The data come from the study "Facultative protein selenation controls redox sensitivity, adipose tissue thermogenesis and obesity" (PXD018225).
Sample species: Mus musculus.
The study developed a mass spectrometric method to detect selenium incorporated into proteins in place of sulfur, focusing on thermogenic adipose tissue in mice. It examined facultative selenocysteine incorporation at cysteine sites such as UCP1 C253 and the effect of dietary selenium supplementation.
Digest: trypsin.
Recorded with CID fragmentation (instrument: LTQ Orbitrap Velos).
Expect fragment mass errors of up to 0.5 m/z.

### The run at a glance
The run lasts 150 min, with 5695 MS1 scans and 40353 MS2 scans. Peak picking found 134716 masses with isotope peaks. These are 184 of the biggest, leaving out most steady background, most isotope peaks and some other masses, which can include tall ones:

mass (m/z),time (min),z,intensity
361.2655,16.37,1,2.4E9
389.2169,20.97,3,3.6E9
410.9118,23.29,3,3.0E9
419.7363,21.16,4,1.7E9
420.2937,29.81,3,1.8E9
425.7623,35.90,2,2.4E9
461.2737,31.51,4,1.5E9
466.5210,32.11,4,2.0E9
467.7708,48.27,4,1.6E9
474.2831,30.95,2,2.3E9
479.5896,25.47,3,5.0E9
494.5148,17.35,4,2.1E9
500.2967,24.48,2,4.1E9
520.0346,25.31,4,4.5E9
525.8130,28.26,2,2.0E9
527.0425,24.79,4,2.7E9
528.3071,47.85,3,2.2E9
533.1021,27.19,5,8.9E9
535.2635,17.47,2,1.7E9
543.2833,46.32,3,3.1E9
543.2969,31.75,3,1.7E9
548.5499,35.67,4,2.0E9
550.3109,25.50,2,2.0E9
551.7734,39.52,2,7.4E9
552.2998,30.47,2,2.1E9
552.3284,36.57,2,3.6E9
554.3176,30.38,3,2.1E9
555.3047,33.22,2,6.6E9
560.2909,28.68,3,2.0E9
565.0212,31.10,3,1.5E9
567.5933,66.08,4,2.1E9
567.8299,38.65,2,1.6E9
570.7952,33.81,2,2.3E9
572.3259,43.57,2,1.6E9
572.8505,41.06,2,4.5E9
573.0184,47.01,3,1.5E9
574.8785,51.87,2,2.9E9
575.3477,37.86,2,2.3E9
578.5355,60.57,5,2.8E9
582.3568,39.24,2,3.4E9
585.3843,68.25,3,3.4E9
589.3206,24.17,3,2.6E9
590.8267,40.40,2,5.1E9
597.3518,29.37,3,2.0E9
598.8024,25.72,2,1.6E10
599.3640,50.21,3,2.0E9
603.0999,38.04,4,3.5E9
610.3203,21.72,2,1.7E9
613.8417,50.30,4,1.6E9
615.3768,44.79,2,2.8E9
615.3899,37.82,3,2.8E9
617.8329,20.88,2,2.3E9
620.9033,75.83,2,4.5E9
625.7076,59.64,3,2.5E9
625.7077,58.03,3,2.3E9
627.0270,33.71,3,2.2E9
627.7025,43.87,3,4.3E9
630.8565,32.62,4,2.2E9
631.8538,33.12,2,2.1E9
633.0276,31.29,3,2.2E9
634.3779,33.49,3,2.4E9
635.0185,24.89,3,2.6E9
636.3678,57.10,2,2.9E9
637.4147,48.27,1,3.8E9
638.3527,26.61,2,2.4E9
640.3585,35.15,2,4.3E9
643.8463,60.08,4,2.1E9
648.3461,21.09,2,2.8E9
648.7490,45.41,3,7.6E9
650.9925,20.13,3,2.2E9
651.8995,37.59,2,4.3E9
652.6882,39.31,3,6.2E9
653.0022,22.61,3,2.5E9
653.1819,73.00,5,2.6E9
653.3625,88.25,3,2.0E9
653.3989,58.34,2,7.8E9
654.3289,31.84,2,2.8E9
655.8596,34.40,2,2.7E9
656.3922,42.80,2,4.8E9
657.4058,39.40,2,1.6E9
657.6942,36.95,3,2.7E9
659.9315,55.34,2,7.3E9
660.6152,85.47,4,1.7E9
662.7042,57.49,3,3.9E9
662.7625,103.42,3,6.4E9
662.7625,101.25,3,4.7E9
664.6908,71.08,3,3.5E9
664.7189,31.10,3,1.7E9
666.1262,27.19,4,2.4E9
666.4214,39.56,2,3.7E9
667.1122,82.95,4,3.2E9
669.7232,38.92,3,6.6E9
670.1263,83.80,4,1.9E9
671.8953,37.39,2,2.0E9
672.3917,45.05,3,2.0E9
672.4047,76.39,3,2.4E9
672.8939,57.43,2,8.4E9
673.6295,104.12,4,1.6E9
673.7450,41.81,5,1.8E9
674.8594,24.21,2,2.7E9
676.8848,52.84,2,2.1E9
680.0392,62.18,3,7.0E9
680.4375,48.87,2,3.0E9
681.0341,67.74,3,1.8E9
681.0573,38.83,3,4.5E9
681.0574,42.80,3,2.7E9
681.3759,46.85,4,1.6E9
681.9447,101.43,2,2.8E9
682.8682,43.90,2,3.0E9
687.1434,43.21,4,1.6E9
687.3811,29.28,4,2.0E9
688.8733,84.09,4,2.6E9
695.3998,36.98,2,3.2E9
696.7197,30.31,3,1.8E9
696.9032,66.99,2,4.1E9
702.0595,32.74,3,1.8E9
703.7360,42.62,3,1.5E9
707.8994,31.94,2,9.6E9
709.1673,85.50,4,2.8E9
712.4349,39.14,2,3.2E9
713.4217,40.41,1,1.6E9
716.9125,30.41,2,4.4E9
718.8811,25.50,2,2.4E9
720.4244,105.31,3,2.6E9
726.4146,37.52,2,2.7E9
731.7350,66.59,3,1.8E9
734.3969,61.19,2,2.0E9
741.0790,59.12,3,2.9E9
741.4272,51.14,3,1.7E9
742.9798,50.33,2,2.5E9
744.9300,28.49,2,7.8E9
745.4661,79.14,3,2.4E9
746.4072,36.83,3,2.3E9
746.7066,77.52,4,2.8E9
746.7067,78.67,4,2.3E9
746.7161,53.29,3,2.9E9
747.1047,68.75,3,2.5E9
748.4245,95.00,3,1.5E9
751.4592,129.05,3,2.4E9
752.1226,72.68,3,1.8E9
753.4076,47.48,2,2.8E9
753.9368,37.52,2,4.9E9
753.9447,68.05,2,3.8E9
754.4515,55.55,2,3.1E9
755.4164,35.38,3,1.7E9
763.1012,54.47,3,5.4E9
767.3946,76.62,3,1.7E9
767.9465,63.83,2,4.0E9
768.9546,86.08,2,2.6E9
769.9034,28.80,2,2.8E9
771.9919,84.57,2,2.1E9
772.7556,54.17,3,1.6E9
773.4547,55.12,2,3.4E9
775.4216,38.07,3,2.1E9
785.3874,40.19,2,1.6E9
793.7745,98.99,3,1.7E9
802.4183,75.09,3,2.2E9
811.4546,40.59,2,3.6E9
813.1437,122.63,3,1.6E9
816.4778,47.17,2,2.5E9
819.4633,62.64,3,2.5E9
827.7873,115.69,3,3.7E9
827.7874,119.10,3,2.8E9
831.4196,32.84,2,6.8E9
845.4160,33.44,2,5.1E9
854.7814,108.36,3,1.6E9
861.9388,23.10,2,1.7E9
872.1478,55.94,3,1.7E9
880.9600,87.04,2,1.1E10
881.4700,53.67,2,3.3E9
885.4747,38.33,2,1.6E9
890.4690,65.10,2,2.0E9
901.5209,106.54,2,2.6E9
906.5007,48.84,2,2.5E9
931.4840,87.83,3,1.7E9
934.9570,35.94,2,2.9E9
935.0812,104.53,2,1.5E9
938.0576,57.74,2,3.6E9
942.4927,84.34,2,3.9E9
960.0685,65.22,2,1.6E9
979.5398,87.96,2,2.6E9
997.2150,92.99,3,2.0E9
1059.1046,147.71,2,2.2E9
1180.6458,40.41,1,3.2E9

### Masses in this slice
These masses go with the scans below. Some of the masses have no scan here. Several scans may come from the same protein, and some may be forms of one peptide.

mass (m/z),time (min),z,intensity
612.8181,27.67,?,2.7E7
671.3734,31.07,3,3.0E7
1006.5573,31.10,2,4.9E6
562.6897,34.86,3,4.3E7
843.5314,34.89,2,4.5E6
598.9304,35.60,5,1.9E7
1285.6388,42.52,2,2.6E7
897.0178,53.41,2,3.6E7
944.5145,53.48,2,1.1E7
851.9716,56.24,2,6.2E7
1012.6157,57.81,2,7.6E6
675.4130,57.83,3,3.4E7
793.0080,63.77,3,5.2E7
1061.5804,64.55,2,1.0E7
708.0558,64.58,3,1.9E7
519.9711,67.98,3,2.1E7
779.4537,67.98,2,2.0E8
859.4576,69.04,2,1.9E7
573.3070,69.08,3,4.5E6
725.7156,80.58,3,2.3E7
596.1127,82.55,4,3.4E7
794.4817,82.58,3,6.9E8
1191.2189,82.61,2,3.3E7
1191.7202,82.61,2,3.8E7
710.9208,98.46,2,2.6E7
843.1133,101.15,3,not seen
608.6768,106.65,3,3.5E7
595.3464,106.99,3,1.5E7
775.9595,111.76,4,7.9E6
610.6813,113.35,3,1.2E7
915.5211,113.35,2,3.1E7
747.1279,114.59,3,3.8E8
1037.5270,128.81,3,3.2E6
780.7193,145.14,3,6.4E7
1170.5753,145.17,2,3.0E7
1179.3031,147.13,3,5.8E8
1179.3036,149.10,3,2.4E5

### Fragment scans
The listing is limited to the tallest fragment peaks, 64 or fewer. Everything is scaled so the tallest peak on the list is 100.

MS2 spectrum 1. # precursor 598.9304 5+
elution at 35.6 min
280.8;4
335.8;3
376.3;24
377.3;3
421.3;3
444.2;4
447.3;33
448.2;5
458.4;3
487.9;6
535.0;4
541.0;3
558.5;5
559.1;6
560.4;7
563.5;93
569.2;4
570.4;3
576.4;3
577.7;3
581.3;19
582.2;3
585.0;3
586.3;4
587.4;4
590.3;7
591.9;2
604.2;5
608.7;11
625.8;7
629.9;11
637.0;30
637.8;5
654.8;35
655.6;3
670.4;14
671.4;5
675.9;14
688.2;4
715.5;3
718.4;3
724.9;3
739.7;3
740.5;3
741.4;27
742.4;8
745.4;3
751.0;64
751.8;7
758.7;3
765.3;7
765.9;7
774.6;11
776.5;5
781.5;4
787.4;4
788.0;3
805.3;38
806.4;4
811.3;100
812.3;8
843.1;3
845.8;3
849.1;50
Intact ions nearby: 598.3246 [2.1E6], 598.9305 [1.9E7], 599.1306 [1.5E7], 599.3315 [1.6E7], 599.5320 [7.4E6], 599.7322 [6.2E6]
What each peak is:
376.3,y1
377.3,y1 M+1
444.2,b2
447.3,y2
448.2,y2 M+1
560.4,y3
670.4,b4
671.4,b4 M+1
675.9,y16+++
741.4,b5
742.4,b5 M+1
751.0,y18+++
774.6,y19+++
811.3,b20+++
849.1,b21+++
Peptide call: (tmt)-VDPEAPQPTHIDVHIHQESALAK(tmt) (confidence 99%)

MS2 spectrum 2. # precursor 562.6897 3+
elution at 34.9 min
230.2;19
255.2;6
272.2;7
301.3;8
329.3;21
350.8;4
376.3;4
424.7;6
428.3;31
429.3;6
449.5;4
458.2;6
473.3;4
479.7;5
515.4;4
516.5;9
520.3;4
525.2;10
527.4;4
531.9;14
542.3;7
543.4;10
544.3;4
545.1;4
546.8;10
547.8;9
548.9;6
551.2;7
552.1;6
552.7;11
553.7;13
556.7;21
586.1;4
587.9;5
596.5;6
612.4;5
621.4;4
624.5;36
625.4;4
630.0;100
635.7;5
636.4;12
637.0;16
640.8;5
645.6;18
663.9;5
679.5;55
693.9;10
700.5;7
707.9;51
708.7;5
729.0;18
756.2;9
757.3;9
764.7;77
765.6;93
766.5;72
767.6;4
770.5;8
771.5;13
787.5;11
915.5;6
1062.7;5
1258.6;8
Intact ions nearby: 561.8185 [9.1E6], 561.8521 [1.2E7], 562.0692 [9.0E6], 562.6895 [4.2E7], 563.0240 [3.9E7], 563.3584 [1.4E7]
What each peak is:
255.2,y2-NH3
272.2,y2
301.3,a1
329.3,b1
350.8,y4++
428.3,b2
429.3,b2 M+1
520.3,b8-H2O++
531.9,y7++
556.7,parent-H2O+++
596.5,a4
612.4,y3-NH3
624.5,b4
625.4,b4 M+1
630.0,y9++
679.5,y10++
700.5,y4
707.9,b9++
756.2,b10++
770.5,y5-NH3
771.5,b5
787.5,y5
915.5,y6
1062.7,y7
1258.6,y9
Peptide call: (tmt)-VVPVFQSAK(tmt)PR (confidence 99%)

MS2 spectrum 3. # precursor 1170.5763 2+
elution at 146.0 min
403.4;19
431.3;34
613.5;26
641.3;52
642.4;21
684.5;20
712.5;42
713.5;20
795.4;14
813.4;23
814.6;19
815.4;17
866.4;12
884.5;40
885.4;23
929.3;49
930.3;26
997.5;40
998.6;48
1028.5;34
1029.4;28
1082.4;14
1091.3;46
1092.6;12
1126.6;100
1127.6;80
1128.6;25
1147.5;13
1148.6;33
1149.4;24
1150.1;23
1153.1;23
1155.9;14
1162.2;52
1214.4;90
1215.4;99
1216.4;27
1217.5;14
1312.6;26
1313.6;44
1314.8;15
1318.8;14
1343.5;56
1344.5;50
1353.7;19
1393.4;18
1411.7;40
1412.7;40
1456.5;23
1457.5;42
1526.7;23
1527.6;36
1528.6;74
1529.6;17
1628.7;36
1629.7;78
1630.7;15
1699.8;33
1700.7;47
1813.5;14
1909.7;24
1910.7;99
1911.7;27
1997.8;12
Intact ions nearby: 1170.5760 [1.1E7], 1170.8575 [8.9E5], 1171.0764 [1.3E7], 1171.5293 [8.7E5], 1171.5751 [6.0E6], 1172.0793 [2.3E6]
What each peak is:
403.4,a3
431.3,b3
613.5,a5
641.3,b5
642.4,b5 M+1
684.5,a6
712.5,b6
713.5,b6 M+1
795.4,b7-H2O
813.4,b7
866.4,b8-H2O
884.5,b8
885.4,b8 M+1
929.3,y6
930.3,y6 M+1
997.5,b9
1028.5,y7
1029.4,y7 M+1
1126.6,b10
1127.6,b10 M+1
1214.4,y8
1312.6,b11
1343.5,y9
1344.5,y9 M+1
1411.7,b12
1412.7,b12 M+1
1456.5,y10
1527.6,y11
1628.7,y12
1699.8,y13
1909.7,y15
Peptide call: (tmt)-GGSPLATALEWVNC(nem)SC(nem)PR (confidence 99%)

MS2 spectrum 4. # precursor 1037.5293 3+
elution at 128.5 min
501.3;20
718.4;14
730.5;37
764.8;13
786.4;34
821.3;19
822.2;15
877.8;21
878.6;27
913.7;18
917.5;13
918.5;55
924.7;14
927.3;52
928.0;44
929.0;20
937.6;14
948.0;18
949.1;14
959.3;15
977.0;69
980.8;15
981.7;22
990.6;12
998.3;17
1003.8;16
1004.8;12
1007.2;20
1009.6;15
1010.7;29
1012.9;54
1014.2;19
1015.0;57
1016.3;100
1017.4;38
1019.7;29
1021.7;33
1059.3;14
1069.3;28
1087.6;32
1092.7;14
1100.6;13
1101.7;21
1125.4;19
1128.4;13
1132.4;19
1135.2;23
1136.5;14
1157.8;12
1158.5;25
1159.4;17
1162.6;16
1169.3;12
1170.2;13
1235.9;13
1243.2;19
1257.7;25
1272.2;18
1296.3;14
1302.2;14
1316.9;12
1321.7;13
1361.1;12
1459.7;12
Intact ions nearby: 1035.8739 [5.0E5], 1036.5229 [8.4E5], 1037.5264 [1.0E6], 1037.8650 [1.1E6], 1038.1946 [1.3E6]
What each peak is:
730.5,y6
918.5,b7
927.3,b15++
977.0,b16++
1012.9,b17++
1016.3,y9
1017.4,y9 M+1
1087.6,y10
1158.5,y11
1159.4,y11 M+1
1162.6,b20++
1257.7,y12
1296.3,b23-H2O++
Peptide call: (tmt)-NMITGTAPLDGC(nem)ILVVAANDGPMPQ(deam)TR (confidence 35%) or (tmt)-NMITGTAPLDGC(nem)ILVVAAN(deam)DGPMPQTR (confidence 30%)
Too few site-determining ions to place the modification firmly.

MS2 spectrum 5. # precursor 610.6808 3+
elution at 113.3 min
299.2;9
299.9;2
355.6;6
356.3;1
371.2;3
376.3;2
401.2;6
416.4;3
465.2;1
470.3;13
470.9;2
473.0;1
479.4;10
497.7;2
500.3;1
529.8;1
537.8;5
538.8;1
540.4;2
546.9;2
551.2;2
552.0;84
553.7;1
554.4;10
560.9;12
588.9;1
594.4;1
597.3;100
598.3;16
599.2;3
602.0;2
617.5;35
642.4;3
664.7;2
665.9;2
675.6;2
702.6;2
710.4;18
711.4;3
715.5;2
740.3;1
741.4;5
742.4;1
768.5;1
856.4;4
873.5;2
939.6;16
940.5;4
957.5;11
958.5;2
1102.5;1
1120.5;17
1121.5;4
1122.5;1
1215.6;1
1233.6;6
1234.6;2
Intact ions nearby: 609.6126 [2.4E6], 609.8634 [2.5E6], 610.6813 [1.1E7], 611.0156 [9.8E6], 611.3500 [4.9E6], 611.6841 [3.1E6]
What each peak is:
299.2,y5++
355.6,y6++
371.2,b5++
401.2,y3
470.3,b7-H2O++
479.4,b7++
552.0,b8-H2O++
560.9,b8++
597.3,y5
598.3,y5 M+1
617.5,b9++
642.4,b4
710.4,y6
711.4,y6 M+1
715.5,b11++
741.4,b5
742.4,b5 M+1
856.4,b6
873.5,y7
939.6,b7-H2O
940.5,b7-H2O M+1
957.5,b7
958.5,b7 M+1
1120.5,b8
1121.5,b8 M+1
1233.6,b9
1234.6,b9 M+1
Peptide call: (tmt)-LLDAVDTYIPVPT(fo)R (confidence 85%)

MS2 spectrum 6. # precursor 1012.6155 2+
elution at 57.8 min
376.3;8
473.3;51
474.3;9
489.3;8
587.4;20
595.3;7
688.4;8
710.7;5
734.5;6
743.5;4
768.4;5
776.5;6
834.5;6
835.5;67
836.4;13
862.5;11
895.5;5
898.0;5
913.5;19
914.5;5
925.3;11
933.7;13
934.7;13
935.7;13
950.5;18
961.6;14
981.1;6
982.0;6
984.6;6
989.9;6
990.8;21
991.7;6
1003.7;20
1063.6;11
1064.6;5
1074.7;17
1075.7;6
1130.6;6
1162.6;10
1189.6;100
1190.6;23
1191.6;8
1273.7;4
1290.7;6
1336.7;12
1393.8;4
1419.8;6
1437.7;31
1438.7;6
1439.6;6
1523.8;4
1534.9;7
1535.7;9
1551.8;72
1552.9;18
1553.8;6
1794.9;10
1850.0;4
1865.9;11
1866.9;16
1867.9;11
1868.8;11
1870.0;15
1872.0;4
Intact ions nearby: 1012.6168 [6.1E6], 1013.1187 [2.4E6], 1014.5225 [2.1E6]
What each peak is:
376.3,y1
473.3,y2
474.3,y2 M+1
587.4,b1 or y3
595.3,b6++
688.4,y4
734.5,b2
776.5,b9++
834.5,a3
835.5,y5
836.4,y5 M+1
862.5,b3
933.7,a4
950.5,y6
961.6,b4
1003.7,parent-H2O++
1063.6,y7
1064.6,y7 M+1
1074.7,b5
1075.7,b5 M+1
1162.6,y8
1189.6,b6
1190.6,b6 M+1
1273.7,y9-NH3
1290.7,y9
1336.7,b7
1437.7,y10
1438.7,y10 M+1
1523.8,a9
1534.9,b9-NH3
1551.8,b9
1552.9,b9 M+1
Peptide call: (tmt)-K(tmt)FQVLDFTNPK(tmt) (confidence 99%)

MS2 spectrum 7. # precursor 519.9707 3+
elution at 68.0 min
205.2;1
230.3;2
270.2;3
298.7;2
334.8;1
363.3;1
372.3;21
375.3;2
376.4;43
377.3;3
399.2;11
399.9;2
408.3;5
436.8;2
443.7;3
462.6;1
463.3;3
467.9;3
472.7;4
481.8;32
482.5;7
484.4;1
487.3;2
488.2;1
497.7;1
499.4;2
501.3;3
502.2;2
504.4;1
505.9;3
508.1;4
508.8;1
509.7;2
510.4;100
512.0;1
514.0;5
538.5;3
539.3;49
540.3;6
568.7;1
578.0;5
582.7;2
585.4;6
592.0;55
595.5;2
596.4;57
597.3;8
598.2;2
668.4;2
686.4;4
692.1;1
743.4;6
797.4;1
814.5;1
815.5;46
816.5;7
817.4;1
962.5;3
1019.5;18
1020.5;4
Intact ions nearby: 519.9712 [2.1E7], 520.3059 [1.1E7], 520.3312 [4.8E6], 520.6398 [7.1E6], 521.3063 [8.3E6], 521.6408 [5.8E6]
What each peak is:
270.2,y2++
372.3,y4++
376.4,y1
377.3,y1 M+1
399.2,b5-H2O++
408.3,b5++
436.8,y5++
481.8,b6++
487.3,y6++
501.3,b7-H2O++
510.4,b7++
539.3,y2
540.3,y2 M+1
585.4,b3
592.0,b8++
596.4,y3
597.3,y3 M+1
668.4,b4-H2O
686.4,b4
743.4,y4
815.5,b5
816.5,b5 M+1
962.5,b6
1019.5,b7
1020.5,b7 M+1
Peptide call: (tmt)-ELLTEFGYK(tmt) (confidence 99%)

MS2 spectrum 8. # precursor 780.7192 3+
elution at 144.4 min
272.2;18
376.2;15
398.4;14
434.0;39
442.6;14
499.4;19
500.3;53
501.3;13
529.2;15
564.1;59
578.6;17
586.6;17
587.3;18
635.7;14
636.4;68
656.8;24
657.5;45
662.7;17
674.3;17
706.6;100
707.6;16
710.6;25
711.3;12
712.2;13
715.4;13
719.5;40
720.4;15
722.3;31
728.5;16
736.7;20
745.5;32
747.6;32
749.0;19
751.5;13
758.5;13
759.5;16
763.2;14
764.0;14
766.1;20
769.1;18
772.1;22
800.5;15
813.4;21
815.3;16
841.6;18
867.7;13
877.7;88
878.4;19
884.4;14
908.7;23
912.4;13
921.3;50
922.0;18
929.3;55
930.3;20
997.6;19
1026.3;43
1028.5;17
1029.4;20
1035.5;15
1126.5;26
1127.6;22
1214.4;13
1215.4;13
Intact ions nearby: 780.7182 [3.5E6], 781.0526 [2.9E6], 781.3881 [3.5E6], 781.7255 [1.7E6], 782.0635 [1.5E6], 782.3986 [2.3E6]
Same neutral mass as scan 3, in a different charge state, but 2 min earlier. Shared peaks include scan 3's b6, b7, b8, b9, b10, y6, y7 and y8.
What each peak is:
272.2,y2
499.4,b9++
500.3,y3
501.3,y3 M+1
564.1,b10++
587.3,y4
656.8,b11++
706.6,b12++
712.2,b6
813.4,b7
815.3,y5
877.7,b14++
884.4,b8
921.3,b15++
929.3,y6
930.3,y6 M+1
997.6,b9
1028.5,y7
1126.5,b10
1127.6,b10 M+1
1214.4,y8
Peptide call: (tmt)-GGSPLATALEWVNC(nem)SC(nem)PR (confidence 99%)

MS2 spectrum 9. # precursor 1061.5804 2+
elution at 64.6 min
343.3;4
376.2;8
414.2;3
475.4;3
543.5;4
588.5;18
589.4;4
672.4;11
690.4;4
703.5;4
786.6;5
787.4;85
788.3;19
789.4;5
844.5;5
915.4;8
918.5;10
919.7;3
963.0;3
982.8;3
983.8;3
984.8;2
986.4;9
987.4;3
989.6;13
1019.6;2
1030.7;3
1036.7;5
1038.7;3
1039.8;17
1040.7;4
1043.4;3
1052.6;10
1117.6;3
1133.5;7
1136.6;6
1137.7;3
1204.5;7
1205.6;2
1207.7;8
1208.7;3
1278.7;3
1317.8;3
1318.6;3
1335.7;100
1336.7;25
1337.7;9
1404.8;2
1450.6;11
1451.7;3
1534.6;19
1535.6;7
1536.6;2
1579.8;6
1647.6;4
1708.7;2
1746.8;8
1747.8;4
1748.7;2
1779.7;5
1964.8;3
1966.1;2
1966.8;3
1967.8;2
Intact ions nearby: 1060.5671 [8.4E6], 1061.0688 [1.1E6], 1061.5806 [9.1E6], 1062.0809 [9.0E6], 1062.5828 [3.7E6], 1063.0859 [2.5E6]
What each peak is:
343.3,b1
376.2,y1
414.2,b2
475.4,y2
588.5,y3
589.4,y3 M+1
672.4,b4
703.5,y4
786.6,y5-H2O
787.4,b5
788.3,b5 M+1
915.4,b7
918.5,y7
919.7,y7 M+1
986.4,b8
987.4,b8 M+1
989.6,y8
1052.6,parent-H2O++
1133.5,b9
1136.6,y9
1137.7,y9 M+1
1204.5,b10
1205.6,b10 M+1
1207.7,y10
1208.7,y10 M+1
1278.7,y11
1317.8,y12-H2O
1335.7,y12
1336.7,y12 M+1
1450.6,y13
1451.7,y13 M+1
1534.6,b14
1535.6,b14 M+1
1579.8,y14
1708.7,y15
1746.8,b16
1747.8,b16 M+1
Peptide call: (tmt)-IAEEN(deam)GAAFAGGTDLVK(tmt) (confidence 98%)

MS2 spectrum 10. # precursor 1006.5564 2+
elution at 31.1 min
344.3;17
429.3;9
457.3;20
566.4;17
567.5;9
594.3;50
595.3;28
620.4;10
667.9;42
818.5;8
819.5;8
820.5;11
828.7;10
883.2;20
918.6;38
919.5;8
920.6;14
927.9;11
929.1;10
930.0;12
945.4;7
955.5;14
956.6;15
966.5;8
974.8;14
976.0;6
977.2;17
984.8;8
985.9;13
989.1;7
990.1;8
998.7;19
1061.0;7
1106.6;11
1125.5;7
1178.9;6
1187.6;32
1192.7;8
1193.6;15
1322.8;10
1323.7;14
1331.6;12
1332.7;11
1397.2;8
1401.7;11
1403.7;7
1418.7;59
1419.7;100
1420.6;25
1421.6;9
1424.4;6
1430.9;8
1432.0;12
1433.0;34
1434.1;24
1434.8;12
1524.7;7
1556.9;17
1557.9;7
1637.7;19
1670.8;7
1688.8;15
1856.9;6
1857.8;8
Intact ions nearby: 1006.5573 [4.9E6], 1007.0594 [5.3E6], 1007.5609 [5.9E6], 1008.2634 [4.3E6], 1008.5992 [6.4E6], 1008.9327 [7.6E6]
What each peak is:
344.3,b1
429.3,a2
457.3,b2
566.4,a3
594.3,b3
818.5,y5
820.5,b5
1192.7,y8
1322.8,b9
1401.7,y10-NH3
1418.7,y10
Peptide call: (tmt)-NLHPESWTQSNIK(tmt) (confidence 99%)

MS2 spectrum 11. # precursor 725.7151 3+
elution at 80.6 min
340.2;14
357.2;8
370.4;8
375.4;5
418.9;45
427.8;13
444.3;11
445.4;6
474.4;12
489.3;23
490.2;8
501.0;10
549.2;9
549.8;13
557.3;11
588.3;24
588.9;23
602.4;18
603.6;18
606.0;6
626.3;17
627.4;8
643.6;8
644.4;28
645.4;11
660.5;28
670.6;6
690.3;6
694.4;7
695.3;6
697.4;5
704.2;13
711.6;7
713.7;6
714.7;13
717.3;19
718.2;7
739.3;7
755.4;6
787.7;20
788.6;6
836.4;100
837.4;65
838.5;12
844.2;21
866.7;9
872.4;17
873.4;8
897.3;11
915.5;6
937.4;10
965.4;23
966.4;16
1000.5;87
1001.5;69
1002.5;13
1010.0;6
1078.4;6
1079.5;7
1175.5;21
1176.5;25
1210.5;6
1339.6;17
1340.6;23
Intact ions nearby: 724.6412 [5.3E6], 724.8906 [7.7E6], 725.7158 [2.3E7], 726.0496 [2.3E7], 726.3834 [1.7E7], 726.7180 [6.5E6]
What each peak is:
370.4,y5++
418.9,y6++
444.3,b2
474.4,y7-H2O++
489.3,y3
490.2,y3 M+1
549.2,b7++
557.3,b3
588.3,y9++
602.4,y4
606.0,b8++
626.3,b4-H2O
627.4,b4-H2O M+1
644.4,b4
645.4,b4 M+1
739.3,y5
787.7,b11++
836.4,y6
837.4,y6 M+1
844.2,b12++
866.7,y13++
872.4,b5
873.4,b5 M+1
937.4,b13++
965.4,y7
966.4,y7 M+1
1000.5,b6
1001.5,b6 M+1
1078.4,y8
1079.5,b7-H2O
1175.5,y9
1210.5,b8
1339.6,b9
Peptide call: (tmt)-VDLSC(nem)QPLEPHLWQR (confidence 99%)

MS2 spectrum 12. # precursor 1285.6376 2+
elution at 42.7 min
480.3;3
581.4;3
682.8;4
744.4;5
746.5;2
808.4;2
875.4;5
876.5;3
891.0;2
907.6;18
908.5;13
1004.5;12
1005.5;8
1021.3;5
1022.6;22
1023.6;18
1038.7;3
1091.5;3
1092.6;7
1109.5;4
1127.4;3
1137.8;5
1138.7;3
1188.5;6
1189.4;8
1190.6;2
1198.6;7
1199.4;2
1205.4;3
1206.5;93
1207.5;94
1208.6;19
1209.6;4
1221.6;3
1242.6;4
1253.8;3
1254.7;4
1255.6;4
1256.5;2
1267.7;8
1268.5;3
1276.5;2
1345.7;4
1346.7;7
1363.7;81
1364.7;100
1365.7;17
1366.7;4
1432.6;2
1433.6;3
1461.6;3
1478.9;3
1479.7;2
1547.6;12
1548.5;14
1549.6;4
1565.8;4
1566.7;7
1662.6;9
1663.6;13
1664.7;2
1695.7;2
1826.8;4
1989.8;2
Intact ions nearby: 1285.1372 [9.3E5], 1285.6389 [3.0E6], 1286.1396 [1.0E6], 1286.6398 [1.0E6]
What each peak is:
480.3,b2
581.4,b3
744.4,b4
808.4,y4
875.4,b5
876.5,b5 M+1
907.6,y5
908.5,y5 M+1
1004.5,b6
1022.6,y6
1023.6,y6 M+1
1091.5,b7
1137.8,y7
1138.7,y7 M+1
1188.5,b8-H2O
1206.5,b8
1345.7,y9-H2O
1346.7,y9-NH3
1363.7,y9
1432.6,b10
1461.6,y10-NH3
1547.6,b11
1548.5,b11 M+1
1565.8,y11
1662.6,b12
Peptide call: (tmt)-SYTYMESDPEDDVYLK(tmt)R selected as M+1 (confidence 99%)

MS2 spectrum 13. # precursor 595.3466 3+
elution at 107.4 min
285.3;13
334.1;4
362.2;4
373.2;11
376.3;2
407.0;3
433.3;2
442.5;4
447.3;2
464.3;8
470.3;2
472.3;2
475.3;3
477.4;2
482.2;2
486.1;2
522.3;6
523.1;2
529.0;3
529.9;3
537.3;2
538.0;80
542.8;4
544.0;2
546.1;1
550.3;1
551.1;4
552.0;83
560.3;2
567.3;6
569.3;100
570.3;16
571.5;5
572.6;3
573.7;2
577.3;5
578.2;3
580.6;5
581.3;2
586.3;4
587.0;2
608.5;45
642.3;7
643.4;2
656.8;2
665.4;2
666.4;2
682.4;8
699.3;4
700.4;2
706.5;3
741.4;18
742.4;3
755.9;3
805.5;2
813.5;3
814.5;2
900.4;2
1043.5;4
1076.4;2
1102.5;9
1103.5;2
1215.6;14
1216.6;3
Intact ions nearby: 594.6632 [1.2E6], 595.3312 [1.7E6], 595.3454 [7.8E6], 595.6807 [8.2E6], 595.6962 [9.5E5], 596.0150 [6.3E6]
What each peak is:
285.3,y5++
373.2,y3
472.3,y4
522.3,y9++
542.8,b8-H2O++
552.0,b8++
569.3,y5
570.3,y5 M+1
608.5,b9++
642.3,b4
643.4,b4 M+1
682.4,y6
706.5,b11++
741.4,b5
742.4,b5 M+1
805.5,b13++
1043.5,y9
1102.5,b8
1103.5,b8 M+1
1215.6,b9
1216.6,b9 M+1
Peptide call: (tmt)-LLDAVD(-h2o)TYIPVPTR (confidence 55%) or (tmt)-LLDAVDT(-h2o)YIPVPTR (confidence 35%)
Too few site-determining ions to place the modification firmly.

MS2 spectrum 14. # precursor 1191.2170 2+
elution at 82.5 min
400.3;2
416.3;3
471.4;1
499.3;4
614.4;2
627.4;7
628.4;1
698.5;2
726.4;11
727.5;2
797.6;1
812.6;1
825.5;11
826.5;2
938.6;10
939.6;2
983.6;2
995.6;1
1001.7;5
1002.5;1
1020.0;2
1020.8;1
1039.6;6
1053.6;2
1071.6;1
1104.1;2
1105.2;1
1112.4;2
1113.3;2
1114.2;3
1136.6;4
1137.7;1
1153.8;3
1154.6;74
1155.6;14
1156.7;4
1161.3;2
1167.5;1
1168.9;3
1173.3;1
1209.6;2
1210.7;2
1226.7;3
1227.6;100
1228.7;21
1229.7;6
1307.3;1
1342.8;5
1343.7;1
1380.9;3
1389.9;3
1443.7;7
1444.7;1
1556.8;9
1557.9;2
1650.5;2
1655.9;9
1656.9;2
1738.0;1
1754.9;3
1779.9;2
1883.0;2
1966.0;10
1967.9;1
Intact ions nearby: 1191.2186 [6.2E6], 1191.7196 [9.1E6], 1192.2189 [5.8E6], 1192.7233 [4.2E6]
What each peak is:
416.3,y3
499.3,b3
627.4,b4
628.4,b4 M+1
698.5,a5
726.4,b5
727.5,b5 M+1
825.5,b6
826.5,b6 M+1
938.6,b7
939.6,b7 M+1
1001.7,y6
1002.5,y6 M+1
1039.6,b8
1104.1,b16++
1136.6,b9-H2O
1154.6,b9
1155.6,b9 M+1
1209.6,y8-H2O
1227.6,y8
1228.7,y8 M+1
1342.8,y9
1343.7,y9 M+1
1380.9,b11
1443.7,y10
1444.7,y10 M+1
1556.8,y11
1557.9,y11 M+1
1655.9,y12
1656.9,y12 M+1
1754.9,y13
1883.0,y14
1966.0,b14
Peptide call: (tmt)-LGVQVVITDPEK(tmt)LDQIR (confidence 99%)

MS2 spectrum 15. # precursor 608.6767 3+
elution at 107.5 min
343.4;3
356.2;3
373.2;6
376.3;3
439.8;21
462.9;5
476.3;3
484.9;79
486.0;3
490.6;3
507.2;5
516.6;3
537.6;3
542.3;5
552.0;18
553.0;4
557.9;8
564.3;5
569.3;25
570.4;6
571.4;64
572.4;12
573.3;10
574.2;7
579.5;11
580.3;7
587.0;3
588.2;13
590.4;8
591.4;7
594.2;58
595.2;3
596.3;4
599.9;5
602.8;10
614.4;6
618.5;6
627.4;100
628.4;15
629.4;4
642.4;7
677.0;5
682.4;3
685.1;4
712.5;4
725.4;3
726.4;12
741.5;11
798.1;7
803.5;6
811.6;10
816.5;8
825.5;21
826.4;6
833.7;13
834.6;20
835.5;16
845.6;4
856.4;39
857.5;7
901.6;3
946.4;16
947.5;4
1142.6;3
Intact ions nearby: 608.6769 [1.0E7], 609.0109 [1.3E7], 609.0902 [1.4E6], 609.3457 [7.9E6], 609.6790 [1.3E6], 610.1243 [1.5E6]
What each peak is:
343.4,b1
373.2,y3
439.8,b6++
542.3,y9++
569.3,y5
570.4,y5 M+1
571.4,b3
572.4,b3 M+1
602.8,parent-H2O+++
627.4,y11++
642.4,b4
682.4,y6
685.1,y12++
726.4,b11++
741.5,b5 or y13++
816.5,b13-H2O++
825.5,b13++
845.6,y7
946.4,y8
947.5,y8 M+1
1142.6,b8
Peptide call: (tmt)-LLDAVDTYIPVPTR with a sodium ion in place of a proton (+21.982 Da); the site is not settled (confidence 90%)

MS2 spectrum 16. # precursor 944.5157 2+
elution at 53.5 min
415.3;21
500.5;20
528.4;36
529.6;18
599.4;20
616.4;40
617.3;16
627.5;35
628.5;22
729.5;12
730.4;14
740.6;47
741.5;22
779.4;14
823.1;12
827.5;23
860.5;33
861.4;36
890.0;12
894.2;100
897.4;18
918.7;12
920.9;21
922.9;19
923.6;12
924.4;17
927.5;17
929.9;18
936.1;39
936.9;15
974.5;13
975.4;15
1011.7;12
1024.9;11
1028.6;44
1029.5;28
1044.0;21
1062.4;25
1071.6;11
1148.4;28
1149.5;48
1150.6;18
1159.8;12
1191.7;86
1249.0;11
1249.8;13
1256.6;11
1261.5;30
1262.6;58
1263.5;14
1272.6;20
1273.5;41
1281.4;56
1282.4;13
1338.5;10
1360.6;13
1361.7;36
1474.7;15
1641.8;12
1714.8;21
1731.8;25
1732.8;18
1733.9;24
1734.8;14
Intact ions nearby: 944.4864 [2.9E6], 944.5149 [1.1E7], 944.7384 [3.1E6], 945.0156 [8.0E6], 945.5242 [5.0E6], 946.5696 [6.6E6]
What each peak is:
415.3,b2
500.5,a3
528.4,b3
599.4,a4 or y6-NH3
616.4,y6
617.3,y6 M+1
627.5,b4
740.6,b5
741.5,b5 M+1
827.5,b6
860.5,y8
897.4,b7-NH3
974.5,y9
1011.7,b8-NH3
1028.6,b8
1029.5,b8 M+1
1148.4,y11
1261.5,y12
1272.6,b10
1360.6,y13
Peptide call: (tmt)-GQLVLSSNPFPGASER (confidence 99%)

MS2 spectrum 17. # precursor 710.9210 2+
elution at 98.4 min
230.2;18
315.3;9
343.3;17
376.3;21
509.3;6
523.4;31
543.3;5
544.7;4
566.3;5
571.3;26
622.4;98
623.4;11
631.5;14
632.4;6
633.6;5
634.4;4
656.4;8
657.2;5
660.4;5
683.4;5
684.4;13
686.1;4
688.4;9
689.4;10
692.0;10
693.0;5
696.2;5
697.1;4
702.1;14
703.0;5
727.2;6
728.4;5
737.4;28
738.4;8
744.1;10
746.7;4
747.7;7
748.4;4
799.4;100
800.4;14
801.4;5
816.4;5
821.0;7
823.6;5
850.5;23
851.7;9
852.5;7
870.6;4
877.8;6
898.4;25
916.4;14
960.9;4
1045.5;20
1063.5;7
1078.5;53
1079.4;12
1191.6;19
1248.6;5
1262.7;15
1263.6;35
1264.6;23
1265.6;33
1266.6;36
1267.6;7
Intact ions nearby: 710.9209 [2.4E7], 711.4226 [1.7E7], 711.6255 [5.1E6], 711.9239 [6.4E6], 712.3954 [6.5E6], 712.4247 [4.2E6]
What each peak is:
315.3,a1
343.3,b1
376.3,y1
523.4,y2
543.3,a2
571.3,b2
622.4,y3
623.4,y3 M+1
656.4,a3
684.4,b3
702.1,parent-H2O++
737.4,y4
738.4,y4 M+1
799.4,b4
800.4,b4 M+1
850.5,y5
851.7,y5 M+1
898.4,b5
1045.5,b6
1078.5,y6
1079.4,y6 M+1
Peptide call: (tmt)-LC(nem)LDVFK(tmt) (confidence 99%)

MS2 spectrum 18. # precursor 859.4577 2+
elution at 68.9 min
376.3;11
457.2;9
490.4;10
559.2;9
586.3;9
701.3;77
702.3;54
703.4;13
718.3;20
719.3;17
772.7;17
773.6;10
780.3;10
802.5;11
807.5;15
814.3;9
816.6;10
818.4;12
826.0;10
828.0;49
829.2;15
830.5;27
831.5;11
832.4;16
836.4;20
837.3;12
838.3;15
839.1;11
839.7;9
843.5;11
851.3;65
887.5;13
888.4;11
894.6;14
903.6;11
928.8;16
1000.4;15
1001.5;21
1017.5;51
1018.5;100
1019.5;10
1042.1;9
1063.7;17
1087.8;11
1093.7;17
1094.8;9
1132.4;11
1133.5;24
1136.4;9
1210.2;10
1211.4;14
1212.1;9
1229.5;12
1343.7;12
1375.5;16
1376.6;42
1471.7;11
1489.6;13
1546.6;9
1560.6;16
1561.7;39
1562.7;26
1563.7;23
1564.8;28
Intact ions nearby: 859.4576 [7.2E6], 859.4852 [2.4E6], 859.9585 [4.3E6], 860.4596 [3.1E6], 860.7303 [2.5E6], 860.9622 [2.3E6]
What each peak is:
376.3,y1
457.2,b2
490.4,y2
586.3,b3
701.3,b4
718.3,y3
851.3,parent-NH3++
887.5,b5
1000.4,b6
1017.5,y5
1132.4,y6
1375.5,y8
Peptide call: (tmt)-INEDWLC(nem)NK(tmt) (confidence 99%)

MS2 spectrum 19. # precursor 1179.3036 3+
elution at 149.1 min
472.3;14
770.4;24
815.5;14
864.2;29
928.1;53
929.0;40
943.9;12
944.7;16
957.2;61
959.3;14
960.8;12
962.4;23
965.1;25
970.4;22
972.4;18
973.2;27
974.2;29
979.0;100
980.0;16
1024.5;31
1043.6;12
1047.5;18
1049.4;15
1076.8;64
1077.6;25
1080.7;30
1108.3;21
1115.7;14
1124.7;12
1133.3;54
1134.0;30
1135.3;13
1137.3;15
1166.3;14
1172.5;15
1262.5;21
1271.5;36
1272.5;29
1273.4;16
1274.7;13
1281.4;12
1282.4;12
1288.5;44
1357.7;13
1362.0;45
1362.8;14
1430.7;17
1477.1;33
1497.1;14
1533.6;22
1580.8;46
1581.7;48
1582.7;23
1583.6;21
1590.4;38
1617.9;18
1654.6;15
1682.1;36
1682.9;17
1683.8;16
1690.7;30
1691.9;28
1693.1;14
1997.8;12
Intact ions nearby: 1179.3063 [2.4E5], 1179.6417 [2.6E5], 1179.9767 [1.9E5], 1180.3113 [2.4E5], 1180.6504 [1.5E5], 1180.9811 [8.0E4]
What each peak is:
472.3,b2
770.4,b9++
815.5,b5
928.1,b12++
957.2,y7
962.4,b6
970.4,y17++
979.0,b13++
1076.8,b15++
1133.3,b16++
1172.5,y10
1271.5,y11
1272.5,y11 M+1
1580.8,y14
1581.7,y14 M+1
Peptide call: (tmt)-ELLTEFGYK(tmt)GEETPVIVGSALC(nem)ALEQR (confidence 90%)

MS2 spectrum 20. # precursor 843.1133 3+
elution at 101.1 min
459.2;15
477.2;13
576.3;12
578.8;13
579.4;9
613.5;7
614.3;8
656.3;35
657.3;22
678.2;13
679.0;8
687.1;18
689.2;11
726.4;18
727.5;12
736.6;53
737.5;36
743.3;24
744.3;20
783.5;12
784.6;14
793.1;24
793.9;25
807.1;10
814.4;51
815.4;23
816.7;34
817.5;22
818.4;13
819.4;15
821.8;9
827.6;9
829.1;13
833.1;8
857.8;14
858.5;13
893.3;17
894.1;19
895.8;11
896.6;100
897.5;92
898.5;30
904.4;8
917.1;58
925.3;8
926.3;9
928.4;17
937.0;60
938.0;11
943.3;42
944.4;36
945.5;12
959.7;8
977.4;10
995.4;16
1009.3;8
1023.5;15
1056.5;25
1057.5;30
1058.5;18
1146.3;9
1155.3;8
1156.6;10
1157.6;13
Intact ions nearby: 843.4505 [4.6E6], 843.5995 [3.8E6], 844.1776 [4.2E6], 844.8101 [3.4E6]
What each peak is:
578.8,y11++ or b9++
613.5,b4
656.3,y6
687.1,b11++
726.4,b5
736.6,b12++
743.3,y7
783.5,b6
793.1,b13++
814.4,y8
815.4,y8 M+1
816.7,y15++
893.3,b15++
896.6,b7
925.3,y9-H2O
943.3,y9
1056.5,y10
1057.5,y20++
1156.6,b9
Peptide call: (tmt)-LAQALGLPYSEVIEASPD(-h2o)GTER (confidence 35%) or (tmt)-LAQALGLPYSEVIEASPDGTE(-h2o)R (confidence 20%) or (tmt)-LAQALGLPYSEVIEASPDGT(-h2o)ER (confidence 20%) or (tmt)-LAQALGLPYSEVIEAS(-h2o)PDGTER (confidence 10%)
Too few site-determining ions to place the modification firmly.

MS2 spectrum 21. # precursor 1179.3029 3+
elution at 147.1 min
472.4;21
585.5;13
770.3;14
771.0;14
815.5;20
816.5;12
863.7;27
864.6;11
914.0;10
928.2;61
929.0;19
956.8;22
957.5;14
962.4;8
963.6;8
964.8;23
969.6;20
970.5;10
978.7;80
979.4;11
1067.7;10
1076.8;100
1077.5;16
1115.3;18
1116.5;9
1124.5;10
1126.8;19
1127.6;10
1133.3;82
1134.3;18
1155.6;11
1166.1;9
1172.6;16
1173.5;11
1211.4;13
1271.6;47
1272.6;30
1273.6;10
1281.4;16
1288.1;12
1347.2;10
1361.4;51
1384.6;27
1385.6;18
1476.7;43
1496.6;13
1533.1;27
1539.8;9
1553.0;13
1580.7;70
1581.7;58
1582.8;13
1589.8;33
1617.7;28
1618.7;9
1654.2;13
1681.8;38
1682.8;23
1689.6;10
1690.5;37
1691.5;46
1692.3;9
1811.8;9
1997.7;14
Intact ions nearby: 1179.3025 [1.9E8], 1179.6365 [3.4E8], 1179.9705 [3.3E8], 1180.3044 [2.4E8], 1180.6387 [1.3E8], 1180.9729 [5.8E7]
Same precursor as scan 19, but 2 min earlier. Recurring here: scan 19's b12++, b13++, b15++, b16++, y7, y10, y11 and y14.
What each peak is:
472.4,b2
585.5,b3
770.3,b9++
815.5,b5
816.5,b5 M+1
863.7,b11++
928.2,b12++
957.5,y7
962.4,b6
969.6,b13-H2O++
978.7,b13++
1067.7,b15-H2O++
1076.8,b15++
1115.3,y9
1116.5,y9 M+1
1133.3,b16++
1155.6,y10-NH3
1172.6,y10
1211.4,b18++
1271.6,y11
1272.6,y11 M+1
1281.4,b20-H2O++
1288.1,y21++
1347.2,b21++
1361.4,y22++
1384.6,y12
1385.6,y12 M+1
1476.7,y24++
1496.6,b23++
1533.1,y25++
1539.8,b9
1553.0,b24++
1580.7,y14
1581.7,y14 M+1
1589.8,y26++
1617.7,b25++
1681.8,y15
1682.8,y15 M+1
Peptide call: (tmt)-ELLTEFGYK(tmt)GEETPVIVGSALC(nem)ALEQR (confidence 99%)

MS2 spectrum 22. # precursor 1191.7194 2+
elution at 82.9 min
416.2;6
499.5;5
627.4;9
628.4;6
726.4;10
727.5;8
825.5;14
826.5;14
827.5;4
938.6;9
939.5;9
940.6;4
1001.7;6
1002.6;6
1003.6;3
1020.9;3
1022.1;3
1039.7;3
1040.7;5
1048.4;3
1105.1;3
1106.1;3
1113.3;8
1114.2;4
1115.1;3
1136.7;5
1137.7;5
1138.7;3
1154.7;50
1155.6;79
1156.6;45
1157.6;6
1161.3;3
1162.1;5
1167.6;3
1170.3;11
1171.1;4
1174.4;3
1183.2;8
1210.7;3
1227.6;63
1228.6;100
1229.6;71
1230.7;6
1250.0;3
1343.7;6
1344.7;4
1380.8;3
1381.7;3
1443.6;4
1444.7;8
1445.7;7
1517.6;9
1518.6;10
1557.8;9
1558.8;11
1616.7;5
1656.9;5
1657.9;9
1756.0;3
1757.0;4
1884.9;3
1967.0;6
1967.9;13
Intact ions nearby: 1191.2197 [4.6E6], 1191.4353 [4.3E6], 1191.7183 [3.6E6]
Relative to scan 14, the neutral mass is about 1.00 Da heavier. The peaks in common include scan 14's b4, b5, b6, b7, b8, b9 and b11.
What each peak is:
627.4,b4
726.4,b5
825.5,b6
938.6,b7
1002.6,y6
1003.6,y6 M+1
1039.7,b8
1136.7,b9-H2O
1137.7,b9-NH3
1138.7,b9-NH3 M+1
1154.7,b9
1210.7,y8-H2O
1228.6,y8
1229.6,y8 M+1
1343.7,y9
1344.7,y9 M+1
1380.8,b11
1381.7,b11 M+1
1444.7,y10
1445.7,y10 M+1
1557.8,y11
1656.9,y12
1756.0,y13
1757.0,y13 M+1
Peptide call: (tmt)-LGVQVVITDPEK(tmt)LDQ(deam)IR (confidence 60%) or (tmt)-LGVQVVITDPEK(tmt)LDQIR selected as M+1 (confidence 30%)
Deamidation and a 13C precursor both add about 1 Da.

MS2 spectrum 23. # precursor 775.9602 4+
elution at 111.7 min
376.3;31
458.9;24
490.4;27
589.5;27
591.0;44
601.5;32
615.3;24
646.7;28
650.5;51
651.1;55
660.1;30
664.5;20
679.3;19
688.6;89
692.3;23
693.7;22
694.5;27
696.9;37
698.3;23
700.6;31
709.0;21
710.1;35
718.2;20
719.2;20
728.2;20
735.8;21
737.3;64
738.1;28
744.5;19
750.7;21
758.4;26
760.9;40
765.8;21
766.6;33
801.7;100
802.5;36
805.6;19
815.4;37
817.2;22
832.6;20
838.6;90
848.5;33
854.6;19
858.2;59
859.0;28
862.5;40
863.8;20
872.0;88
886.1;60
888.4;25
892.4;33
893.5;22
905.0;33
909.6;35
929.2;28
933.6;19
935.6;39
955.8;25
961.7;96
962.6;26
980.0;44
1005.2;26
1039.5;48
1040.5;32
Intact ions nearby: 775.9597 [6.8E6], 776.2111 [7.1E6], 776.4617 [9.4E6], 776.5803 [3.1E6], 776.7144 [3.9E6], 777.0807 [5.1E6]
What each peak is:
376.3,y1
458.9,b4++
490.4,y2
589.5,y3
650.5,b14+++
660.1,b8++
696.9,y17+++
718.2,y4
737.3,b16+++
750.7,y11++
801.7,b11++
858.2,b12++
892.4,y6
893.5,y6 M+1
935.6,y15++
1039.5,y7
1040.5,y7 M+1
Peptide call: (tmt)-K(tmt)TVEPFASVIALPHLFSSEVNK(tmt) (confidence 99%)

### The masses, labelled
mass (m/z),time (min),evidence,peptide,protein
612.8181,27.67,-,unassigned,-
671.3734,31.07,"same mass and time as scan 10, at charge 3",(tmt)-NLHPESWTQSNIK(tmt),Lars2
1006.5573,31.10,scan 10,(tmt)-NLHPESWTQSNIK(tmt),Lars2
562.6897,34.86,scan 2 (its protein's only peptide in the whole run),(tmt)-VVPVFQSAK(tmt)PR,Pigh (rests on one peptide)
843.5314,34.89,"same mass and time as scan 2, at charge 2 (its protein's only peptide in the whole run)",(tmt)-VVPVFQSAK(tmt)PR,Pigh (rests on one peptide)
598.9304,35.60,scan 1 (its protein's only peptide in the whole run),(tmt)-VDPEAPQPTHIDVHIHQESALAK(tmt),Tmem176a (rests on one peptide)
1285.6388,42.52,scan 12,(tmt)-SYTYMESDPEDDVYLK(tmt)R selected as M+1,Mrpl1
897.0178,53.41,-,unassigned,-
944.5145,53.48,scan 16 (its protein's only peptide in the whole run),(tmt)-GQLVLSSNPFPGASER,Nudt17 (rests on one peptide)
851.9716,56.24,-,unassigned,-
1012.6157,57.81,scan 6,(tmt)-K(tmt)FQVLDFTNPK(tmt),Mrpl1
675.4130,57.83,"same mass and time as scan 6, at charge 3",(tmt)-K(tmt)FQVLDFTNPK(tmt),Mrpl1
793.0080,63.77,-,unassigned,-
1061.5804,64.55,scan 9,(tmt)-IAEEN(deam)GAAFAGGTDLVK(tmt),Mrpl1
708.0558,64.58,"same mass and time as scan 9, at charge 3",(tmt)-IAEEN(deam)GAAFAGGTDLVK(tmt),Mrpl1
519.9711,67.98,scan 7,(tmt)-ELLTEFGYK(tmt),Tufm
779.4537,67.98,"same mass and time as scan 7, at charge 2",(tmt)-ELLTEFGYK(tmt),Tufm
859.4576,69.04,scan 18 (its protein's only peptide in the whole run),(tmt)-INEDWLC(nem)NK(tmt),Rbm10 (rests on one peptide)
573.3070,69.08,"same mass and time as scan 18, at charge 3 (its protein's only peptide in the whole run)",(tmt)-INEDWLC(nem)NK(tmt),Rbm10 (rests on one peptide)
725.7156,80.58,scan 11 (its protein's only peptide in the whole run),(tmt)-VDLSC(nem)QPLEPHLWQR,Samd9l (rests on one peptide)
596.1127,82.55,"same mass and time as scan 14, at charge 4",(tmt)-LGVQVVITDPEK(tmt)LDQIR,Tcp1
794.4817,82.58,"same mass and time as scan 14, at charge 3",(tmt)-LGVQVVITDPEK(tmt)LDQIR,Tcp1
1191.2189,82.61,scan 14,(tmt)-LGVQVVITDPEK(tmt)LDQIR,Tcp1
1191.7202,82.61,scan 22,(tmt)-LGVQVVITDPEK(tmt)LDQ(deam)IR (uncertain),Tcp1
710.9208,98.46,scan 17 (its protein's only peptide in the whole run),(tmt)-LC(nem)LDVFK(tmt),Ptcd1 (rests on one peptide)
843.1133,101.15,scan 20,(tmt)-LAQALGLPYSEVIEASPD(-h2o)GTER (site uncertain),Lars2
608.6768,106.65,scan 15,"(tmt)-LLDAVDTYIPVPTR plus a sodium ion in place of a proton (+21.982 Da), site not determined",Tufm
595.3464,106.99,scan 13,(tmt)-LLDAVD(-h2o)TYIPVPTR (site uncertain),Tufm
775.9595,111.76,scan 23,(tmt)-K(tmt)TVEPFASVIALPHLFSSEVNK(tmt),Mrpl1
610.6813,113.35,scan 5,(tmt)-LLDAVDTYIPVPT(fo)R,Tufm
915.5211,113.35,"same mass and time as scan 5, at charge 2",(tmt)-LLDAVDTYIPVPT(fo)R,Tufm
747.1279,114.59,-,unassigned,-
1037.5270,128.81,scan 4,(tmt)-NMITGTAPLDGC(nem)ILVVAANDGPMPQ(deam)TR (only a guess),"Tufm, if the peptide is right"
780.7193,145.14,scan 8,(tmt)-GGSPLATALEWVNC(nem)SC(nem)PR,Lars2
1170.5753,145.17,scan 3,(tmt)-GGSPLATALEWVNC(nem)SC(nem)PR,Lars2
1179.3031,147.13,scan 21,(tmt)-ELLTEFGYK(tmt)GEETPVIVGSALC(nem)ALEQR,Tufm
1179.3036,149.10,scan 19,(tmt)-ELLTEFGYK(tmt)GEETPVIVGSALC(nem)ALEQR,Tufm

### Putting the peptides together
- Scans 3, 8, 10 and 20: 3 peptides of Probable leucine--tRNA ligase, mitochondrial (Lars2, Q8VDC0). These scans cover residues 142-154, 385-406 and 490-507 of its 902 residues.
- Scans 5, 7, 13, 15, 19 and 21: 3 peptides of Elongation factor Tu, mitochondrial (Tufm, Q8BFR5). These scans cover residues 201-227 and 239-252 of its 452 residues. Scan 4 may belong here too.
- Scans 6, 9, 12 and 23: 4 peptides of Large ribosomal subunit protein uL1m (Mrpl1, Q99N96). These scans cover residues 79-95, 113-123, 140-161 and 174-190 of its 336 residues.